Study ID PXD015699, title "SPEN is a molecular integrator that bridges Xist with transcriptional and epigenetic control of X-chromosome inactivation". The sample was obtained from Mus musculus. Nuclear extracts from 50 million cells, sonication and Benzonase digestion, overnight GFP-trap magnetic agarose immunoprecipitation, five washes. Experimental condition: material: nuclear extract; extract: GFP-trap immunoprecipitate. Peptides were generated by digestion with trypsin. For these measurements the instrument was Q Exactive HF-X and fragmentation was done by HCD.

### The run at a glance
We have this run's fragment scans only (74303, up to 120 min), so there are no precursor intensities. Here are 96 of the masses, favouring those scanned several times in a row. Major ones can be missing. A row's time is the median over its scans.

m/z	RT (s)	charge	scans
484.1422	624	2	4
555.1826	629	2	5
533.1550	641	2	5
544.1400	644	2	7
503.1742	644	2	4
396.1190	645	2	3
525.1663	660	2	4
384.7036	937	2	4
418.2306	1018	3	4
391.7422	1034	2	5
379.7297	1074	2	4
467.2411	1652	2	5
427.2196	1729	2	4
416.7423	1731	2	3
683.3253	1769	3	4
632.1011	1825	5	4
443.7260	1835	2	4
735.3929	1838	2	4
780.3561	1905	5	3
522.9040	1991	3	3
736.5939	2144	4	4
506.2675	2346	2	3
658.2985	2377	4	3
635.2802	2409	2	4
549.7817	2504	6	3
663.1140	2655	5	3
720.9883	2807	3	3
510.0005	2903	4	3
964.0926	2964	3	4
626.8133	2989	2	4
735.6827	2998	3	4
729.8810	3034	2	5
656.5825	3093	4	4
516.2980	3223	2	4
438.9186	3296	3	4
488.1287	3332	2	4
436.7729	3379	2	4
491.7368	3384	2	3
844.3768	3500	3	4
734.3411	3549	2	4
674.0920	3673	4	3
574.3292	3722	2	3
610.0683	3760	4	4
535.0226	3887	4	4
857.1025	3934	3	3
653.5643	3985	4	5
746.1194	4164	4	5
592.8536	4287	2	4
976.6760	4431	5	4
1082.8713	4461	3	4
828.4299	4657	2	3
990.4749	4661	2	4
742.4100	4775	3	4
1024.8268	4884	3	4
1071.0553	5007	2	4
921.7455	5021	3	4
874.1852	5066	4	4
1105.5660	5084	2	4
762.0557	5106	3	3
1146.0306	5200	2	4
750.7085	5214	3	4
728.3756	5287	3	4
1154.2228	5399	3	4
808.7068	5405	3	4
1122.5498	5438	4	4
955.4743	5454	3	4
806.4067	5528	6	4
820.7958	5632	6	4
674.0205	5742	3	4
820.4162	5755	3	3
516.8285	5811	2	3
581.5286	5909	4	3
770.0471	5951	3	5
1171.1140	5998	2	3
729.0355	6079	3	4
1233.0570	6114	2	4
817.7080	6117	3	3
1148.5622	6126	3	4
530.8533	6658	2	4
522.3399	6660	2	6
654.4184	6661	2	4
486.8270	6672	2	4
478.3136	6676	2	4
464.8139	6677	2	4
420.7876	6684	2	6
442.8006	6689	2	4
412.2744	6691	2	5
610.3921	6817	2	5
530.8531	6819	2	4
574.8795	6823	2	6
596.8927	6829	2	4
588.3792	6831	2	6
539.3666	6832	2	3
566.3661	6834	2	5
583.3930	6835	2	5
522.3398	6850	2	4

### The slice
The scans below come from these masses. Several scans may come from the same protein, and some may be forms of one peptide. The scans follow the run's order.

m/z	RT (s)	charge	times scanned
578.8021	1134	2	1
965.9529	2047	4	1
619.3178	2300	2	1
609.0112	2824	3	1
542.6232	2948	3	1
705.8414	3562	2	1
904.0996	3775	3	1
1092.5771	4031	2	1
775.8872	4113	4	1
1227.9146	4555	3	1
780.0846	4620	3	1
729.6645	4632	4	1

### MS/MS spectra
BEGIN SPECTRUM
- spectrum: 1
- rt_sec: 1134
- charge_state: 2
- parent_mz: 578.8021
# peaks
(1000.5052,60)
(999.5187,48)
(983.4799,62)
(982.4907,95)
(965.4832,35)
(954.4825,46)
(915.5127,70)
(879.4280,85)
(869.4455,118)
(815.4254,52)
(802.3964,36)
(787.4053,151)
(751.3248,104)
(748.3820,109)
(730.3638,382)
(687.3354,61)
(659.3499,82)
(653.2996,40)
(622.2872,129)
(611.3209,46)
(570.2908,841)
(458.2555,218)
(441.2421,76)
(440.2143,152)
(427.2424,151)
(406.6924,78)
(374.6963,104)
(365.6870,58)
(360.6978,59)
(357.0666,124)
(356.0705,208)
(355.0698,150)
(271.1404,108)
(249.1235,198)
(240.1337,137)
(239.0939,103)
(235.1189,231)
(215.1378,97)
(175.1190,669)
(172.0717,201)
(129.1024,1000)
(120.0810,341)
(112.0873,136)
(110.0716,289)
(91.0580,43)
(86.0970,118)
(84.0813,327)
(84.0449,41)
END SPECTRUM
Annotated peaks:
imm H	110.0716
imm R-NH3	112.0873
imm F	120.0810
b2	172.0717
y1	175.1190
b3	271.1404
y6²⁺	365.6870
b7²⁺	374.6963
b4	427.2424
precursor-NH3²⁺	570.2908
b6	611.3209
y6	730.3638
b7	748.3820
y7-NH3	869.4455
b9	982.4907
ID: NGVRPSHFSR [99%]
Protein: Small ribosomal subunit protein eS19 (Rps19, Q9CZX8)

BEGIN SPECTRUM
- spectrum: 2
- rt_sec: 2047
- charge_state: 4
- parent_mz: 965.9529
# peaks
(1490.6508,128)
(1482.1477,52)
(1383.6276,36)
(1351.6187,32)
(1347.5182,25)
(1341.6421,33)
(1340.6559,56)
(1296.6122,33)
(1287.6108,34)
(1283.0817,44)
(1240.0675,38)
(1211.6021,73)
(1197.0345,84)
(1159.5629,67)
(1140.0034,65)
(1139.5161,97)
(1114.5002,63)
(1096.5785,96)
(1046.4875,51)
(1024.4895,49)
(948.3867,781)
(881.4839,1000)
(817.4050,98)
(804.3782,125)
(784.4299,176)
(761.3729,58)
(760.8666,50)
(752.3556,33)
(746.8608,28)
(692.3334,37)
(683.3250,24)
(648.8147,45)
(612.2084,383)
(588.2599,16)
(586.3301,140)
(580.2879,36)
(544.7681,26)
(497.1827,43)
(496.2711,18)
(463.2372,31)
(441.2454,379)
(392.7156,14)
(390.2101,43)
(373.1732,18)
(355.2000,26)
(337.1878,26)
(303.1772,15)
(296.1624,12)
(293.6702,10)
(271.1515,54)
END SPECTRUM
Annotated peaks: no ion series assigned
ID: unassigned

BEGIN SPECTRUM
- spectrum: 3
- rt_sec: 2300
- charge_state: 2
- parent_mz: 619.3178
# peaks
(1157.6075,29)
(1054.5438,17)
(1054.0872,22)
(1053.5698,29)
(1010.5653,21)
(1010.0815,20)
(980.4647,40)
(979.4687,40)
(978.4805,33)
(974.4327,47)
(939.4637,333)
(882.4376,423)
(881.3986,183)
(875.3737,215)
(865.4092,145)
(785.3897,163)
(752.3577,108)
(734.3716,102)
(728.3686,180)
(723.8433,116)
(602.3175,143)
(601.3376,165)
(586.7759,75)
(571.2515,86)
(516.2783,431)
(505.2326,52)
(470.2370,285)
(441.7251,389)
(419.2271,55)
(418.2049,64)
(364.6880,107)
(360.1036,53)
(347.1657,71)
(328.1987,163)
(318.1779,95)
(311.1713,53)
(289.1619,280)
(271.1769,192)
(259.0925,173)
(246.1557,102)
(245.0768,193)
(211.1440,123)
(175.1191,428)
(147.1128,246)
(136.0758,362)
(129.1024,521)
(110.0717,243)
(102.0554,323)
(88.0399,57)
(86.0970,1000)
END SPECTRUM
Annotated peaks:
imm L/I	86.0970
imm D	88.0399
y1	175.1191
y2	289.1619
y6²⁺	364.6880
y8²⁺	441.7251
y9²⁺	470.2370
y6	728.3686
y7	785.3897
y8-NH3	865.4092
y8	882.4376
y9	939.4637
ID: AGGLGPGPNLDNR [90%]
Protein: Decreased expression in renal and prostate cancer protein (Derpc, P0CG14)

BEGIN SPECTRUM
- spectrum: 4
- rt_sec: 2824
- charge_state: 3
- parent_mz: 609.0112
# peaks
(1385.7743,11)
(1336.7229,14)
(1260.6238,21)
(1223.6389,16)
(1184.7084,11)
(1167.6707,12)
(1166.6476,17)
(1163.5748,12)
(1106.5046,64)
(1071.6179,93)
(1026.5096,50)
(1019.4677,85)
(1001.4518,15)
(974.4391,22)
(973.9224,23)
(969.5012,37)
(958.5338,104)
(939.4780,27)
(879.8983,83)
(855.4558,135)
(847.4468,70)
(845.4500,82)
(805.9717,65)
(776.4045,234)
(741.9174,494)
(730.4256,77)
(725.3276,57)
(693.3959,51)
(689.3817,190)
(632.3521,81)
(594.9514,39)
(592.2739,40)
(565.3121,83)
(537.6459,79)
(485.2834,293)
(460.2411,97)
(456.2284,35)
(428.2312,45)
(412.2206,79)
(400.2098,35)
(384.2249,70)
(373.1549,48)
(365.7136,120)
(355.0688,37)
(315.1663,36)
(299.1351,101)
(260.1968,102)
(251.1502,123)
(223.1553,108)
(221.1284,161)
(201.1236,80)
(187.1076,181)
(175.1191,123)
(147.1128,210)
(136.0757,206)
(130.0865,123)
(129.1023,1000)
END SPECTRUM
Annotated peaks:
y1-H2O	129.1023
y1-NH3	130.0865
y1	147.1128
a2	187.1076
y2	260.1968
PSN internal	299.1351
SNI internal	315.1663
y6²⁺	365.7136
PSNI internal	412.2206
y14³⁺	537.6459
y12²⁺	693.3959
y6	730.4256
y13²⁺	741.9174
y14²⁺	805.9717
y7	845.4500
y8	958.5338
y9	1071.6179
y10-NH3	1167.6707
y10	1184.7084
y12	1385.7743
ID: DVKPSNILLDERGQIK [99%]
Protein: Dual specificity mitogen-activated protein kinase kinase 7 (Map2k7, Q8CE90)

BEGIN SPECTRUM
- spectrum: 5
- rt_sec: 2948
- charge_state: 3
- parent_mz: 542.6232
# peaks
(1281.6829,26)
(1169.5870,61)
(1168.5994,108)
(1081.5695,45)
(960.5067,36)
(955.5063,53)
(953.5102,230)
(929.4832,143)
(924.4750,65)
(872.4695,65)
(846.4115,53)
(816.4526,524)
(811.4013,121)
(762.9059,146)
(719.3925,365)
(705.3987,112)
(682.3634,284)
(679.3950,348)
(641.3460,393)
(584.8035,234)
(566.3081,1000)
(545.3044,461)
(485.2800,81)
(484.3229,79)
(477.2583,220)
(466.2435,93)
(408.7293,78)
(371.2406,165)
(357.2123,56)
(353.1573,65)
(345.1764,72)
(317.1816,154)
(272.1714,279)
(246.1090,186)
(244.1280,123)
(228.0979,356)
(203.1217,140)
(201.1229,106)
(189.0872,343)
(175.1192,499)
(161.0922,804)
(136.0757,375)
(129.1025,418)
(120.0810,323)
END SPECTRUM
Annotated peaks:
imm F	120.0810
a2	161.0922
y1	175.1192
b2	189.0872
LS internal	201.1229
b3-H2O	228.0979
SGV internal	244.1280
b3	246.1090
a4	317.1816
b4	345.1764
SQH internal	353.1573
SGVL internal	357.2123
y6²⁺	408.7293
LSQH internal	466.2435
y7²⁺	477.2583
y4	566.3081
y9²⁺	584.8035
y10²⁺	641.3460
y5	679.3950
y11-NH3²⁺	682.3634
y12²⁺	719.3925
y13²⁺	762.9059
y6	816.4526
y7	953.5102
y8	1081.5695
y9	1168.5994
y10	1281.6829
ID: TSGVLSQHHLPFFR [99%]
Protein: a variant or close relative of Dual specificity mitogen-activated protein kinase kinase 7 (Map2k7, Q8CE90)

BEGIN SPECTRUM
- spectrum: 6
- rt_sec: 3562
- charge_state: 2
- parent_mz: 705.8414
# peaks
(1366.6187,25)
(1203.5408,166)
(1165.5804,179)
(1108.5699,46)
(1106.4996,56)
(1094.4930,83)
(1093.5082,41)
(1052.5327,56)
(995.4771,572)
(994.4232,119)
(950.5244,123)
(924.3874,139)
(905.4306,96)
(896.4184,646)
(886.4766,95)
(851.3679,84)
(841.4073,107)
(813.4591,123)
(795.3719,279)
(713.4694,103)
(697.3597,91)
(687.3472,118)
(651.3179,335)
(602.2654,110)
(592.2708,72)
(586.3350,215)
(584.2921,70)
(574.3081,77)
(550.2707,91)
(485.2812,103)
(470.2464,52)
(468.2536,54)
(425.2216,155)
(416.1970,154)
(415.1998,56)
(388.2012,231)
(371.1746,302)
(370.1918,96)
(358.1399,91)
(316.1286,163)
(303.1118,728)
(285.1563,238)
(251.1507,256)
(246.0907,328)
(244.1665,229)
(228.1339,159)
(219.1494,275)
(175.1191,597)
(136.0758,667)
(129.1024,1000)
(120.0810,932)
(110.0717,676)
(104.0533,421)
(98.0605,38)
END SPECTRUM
Annotated peaks:
imm M	104.0533
imm F	120.0810
y1-H2O	129.1024
b2	246.0907
NGL internal	285.1563
b3	303.1118
a4	388.2012
b4	416.1970
y3	425.2216
y5	651.3179
y7	795.3719
y8	896.4184
y10	1108.5699
ID: MNGLVTGSPEMFK [99%]
Protein: Rho GTPase-activating protein 42 (Arhgap42, B2RQE8)

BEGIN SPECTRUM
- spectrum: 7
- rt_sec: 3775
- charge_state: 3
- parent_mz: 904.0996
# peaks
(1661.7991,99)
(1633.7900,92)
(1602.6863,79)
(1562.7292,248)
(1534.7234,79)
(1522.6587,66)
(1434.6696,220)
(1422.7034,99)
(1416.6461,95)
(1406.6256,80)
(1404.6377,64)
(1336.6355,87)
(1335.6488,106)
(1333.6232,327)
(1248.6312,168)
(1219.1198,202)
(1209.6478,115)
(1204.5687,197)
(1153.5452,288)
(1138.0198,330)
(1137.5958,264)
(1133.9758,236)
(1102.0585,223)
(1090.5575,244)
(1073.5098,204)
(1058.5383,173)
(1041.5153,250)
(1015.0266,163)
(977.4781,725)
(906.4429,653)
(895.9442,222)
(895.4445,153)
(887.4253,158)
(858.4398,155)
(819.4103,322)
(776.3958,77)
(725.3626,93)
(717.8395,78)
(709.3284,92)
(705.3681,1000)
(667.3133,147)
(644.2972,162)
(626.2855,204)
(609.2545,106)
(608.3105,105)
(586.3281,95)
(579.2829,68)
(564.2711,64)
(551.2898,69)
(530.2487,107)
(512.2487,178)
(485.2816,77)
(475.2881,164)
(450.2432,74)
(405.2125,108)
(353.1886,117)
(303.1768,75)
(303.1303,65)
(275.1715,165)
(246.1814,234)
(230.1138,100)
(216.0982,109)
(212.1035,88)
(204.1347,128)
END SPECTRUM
Annotated peaks:
NP internal	212.1035
b3	216.0982
b4	303.1303
y2	303.1768
y6²⁺	353.1886
y3	450.2432
b7-H2O	512.2487
b7	530.2487
y4	551.2898
y5	608.3105
b8-H2O	626.2855
b8	644.2972
y6	705.3681
y7	819.4103
y8	906.4429
y9	977.4781
b12	1073.5098
y10	1090.5575
y24²⁺	1204.5687
y12	1248.6312
y13	1335.6488
y14	1422.7034
b18-H2O	1602.6863
ID: GTGSGGLNPNAFSQSSGTLASNPGTFQR [99%]
Protein: Decreased expression in renal and prostate cancer protein (Derpc, P0CG14)

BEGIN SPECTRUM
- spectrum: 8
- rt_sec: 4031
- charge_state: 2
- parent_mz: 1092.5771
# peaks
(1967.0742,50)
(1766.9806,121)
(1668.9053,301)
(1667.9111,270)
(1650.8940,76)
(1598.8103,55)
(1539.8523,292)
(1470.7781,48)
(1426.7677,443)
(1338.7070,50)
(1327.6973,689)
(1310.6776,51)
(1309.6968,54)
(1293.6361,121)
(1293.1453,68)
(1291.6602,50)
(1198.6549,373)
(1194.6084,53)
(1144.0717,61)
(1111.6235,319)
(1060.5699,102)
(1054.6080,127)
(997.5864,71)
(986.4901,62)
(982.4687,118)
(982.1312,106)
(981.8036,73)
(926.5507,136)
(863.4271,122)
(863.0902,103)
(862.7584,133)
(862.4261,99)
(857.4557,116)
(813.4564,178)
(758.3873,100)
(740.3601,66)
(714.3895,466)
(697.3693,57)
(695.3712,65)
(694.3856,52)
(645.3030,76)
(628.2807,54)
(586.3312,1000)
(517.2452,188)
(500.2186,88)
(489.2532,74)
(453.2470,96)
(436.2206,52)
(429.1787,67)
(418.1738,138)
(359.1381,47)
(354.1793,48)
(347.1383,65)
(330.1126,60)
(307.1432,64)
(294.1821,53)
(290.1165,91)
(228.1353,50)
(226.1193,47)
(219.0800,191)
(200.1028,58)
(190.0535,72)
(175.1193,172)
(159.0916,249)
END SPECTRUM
Annotated peaks: no ion series assigned
ID: unassigned

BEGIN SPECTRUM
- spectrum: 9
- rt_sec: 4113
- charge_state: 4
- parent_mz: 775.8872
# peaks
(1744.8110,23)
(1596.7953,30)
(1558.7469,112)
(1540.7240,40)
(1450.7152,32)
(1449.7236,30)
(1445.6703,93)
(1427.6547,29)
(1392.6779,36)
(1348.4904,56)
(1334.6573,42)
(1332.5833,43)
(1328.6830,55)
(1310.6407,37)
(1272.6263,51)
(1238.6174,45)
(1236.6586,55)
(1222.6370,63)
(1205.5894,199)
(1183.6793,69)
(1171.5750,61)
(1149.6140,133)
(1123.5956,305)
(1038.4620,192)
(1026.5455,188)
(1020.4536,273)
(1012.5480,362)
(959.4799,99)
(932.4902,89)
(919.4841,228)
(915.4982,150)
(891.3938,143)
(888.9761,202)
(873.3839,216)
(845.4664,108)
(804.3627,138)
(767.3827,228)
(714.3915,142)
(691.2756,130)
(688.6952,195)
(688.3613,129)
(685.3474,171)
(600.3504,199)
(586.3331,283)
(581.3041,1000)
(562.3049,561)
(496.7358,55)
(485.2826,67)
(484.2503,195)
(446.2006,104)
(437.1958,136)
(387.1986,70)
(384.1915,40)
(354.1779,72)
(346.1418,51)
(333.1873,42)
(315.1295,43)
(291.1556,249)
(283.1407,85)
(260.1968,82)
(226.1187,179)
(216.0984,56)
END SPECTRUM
Annotated peaks:
y2	260.1968
PQG internal	283.1407
b6²⁺	346.1418
PQGA internal	354.1779
b8-H2O²⁺	437.1958
b8²⁺	446.2006
y4-H2O	485.2826
y5	600.3504
y19³⁺	688.3613
y19³⁺ 13C	688.6952
b6	691.2756
b7	804.3627
b8-H2O	873.3839
b8	891.3938
y8	915.4982
y17²⁺	919.4841
y9	1012.5480
b9-H2O	1020.4536
b9	1038.4620
y10	1149.6140
y13	1449.7236
y26²⁺	1450.7152
y14	1596.7953
ID: AEHSHELSFPQGAIFSNVHPSVEPGWLK [90%]
Protein: Rho GTPase-activating protein 42 (Arhgap42, B2RQE8)

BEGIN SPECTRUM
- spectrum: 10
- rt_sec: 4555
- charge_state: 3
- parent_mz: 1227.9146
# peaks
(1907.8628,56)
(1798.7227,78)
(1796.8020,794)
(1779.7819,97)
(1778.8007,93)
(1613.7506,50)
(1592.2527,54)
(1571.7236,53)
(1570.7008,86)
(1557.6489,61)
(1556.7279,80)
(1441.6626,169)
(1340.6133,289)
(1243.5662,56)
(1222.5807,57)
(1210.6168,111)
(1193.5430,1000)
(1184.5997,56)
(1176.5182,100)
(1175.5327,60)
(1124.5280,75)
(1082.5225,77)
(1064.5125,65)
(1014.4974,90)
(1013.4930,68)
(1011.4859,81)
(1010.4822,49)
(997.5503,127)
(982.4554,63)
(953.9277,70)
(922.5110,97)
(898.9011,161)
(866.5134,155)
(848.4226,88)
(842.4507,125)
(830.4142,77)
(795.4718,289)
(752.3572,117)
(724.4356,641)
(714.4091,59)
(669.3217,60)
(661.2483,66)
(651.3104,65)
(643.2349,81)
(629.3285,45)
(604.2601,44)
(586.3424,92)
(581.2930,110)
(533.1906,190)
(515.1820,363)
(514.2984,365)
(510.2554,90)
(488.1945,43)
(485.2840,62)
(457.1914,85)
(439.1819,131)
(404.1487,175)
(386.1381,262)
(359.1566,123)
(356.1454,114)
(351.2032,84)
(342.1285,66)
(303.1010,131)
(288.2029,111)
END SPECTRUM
Annotated peaks: no ion series assigned
ID: no confident match

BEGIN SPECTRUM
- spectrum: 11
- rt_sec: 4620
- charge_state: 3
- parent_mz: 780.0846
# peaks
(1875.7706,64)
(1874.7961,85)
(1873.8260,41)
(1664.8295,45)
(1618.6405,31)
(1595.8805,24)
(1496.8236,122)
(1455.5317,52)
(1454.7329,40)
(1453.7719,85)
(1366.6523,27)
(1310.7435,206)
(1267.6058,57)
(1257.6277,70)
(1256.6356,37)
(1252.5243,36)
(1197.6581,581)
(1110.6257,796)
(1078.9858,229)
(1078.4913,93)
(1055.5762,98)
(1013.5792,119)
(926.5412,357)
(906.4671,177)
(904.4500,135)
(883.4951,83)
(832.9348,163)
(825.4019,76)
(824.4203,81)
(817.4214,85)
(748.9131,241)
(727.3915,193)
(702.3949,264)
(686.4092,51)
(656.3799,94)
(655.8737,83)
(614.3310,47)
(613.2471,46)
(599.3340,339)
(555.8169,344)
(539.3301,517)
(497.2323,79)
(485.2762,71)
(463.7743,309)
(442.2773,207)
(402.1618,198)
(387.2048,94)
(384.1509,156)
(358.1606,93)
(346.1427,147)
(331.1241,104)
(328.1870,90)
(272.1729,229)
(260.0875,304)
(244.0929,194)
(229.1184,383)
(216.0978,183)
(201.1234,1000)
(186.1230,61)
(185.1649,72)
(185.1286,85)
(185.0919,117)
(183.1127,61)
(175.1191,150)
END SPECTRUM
Annotated peaks:
y1	175.1191
SP internal	185.0919
a2	201.1234
NT internal	216.0978
b2	229.1184
EN internal	244.0929
y2	272.1729
b3	358.1606
WLS internal	387.2048
ENTG internal	402.1618
y8²⁺	463.7743
y10²⁺	555.8169
y11²⁺	599.3340
b6-NH3	613.2471
y12²⁺	655.8737
y12²⁺ 13C	656.3799
y13²⁺	748.9131
b8-H2O	824.4203
b8-NH3	825.4019
y16²⁺	883.4951
y8	926.5412
y9	1013.5792
y19²⁺	1055.5762
y10	1110.6257
y11	1197.6581
y12	1310.7435
y13	1496.8236
y14	1595.8805
ID: DLENTGLVWLSPSPSTLQKPR [99%]
Protein: Cell division cycle-associated protein 2 (Cdca2, Q14B71)

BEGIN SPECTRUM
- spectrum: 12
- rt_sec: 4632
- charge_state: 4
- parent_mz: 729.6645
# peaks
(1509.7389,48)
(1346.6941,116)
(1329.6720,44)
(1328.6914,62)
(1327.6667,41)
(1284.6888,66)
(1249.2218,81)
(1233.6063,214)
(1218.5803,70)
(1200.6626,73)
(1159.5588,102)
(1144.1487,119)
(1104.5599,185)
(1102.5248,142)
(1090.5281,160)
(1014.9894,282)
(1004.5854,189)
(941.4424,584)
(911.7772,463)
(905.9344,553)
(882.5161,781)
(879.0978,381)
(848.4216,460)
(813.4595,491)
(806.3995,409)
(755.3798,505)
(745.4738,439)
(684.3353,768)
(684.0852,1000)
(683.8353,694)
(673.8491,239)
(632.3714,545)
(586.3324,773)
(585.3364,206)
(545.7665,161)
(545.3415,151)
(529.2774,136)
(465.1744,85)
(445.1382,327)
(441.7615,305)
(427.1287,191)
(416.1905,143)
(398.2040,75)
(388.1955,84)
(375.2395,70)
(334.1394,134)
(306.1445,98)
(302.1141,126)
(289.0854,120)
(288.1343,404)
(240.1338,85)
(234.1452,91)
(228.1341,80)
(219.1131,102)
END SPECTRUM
Annotated peaks: no ion series assigned
ID: unassigned

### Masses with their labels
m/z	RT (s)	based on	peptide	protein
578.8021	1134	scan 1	NGVRPSHFSR	Rps19
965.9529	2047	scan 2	not assigned	-
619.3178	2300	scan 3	AGGLGPGPNLDNR	Derpc
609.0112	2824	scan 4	DVKPSNILLDERGQIK	Map2k7
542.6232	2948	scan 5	TSGVLSQHHLPFFR	a variant or close relative of Map2k7
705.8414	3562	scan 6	MNGLVTGSPEMFK	Arhgap42
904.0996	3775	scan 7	GTGSGGLNPNAFSQSSGTLASNPGTFQR	Derpc
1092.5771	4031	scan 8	not assigned	-
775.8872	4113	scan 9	AEHSHELSFPQGAIFSNVHPSVEPGWLK	Arhgap42
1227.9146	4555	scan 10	not assigned	-
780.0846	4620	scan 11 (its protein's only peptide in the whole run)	DLENTGLVWLSPSPSTLQKPR	Cdca2 (rests on one peptide)
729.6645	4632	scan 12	not assigned	-

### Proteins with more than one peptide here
- Scans 3 and 7: 2 peptides of Decreased expression in renal and prostate cancer protein (Derpc, P0CG14). These scans cover residues 244-256 and 369-396 of its 533 residues.
- Scans 4 and 5: 2 peptides of Dual specificity mitogen-activated protein kinase kinase 7 (Map2k7, Q8CE90) or of its close relatives.
- Scans 6 and 9: 2 peptides of Rho GTPase-activating protein 42 (Arhgap42, B2RQE8). These scans cover residues 277-289 and 796-823 of its 841 residues.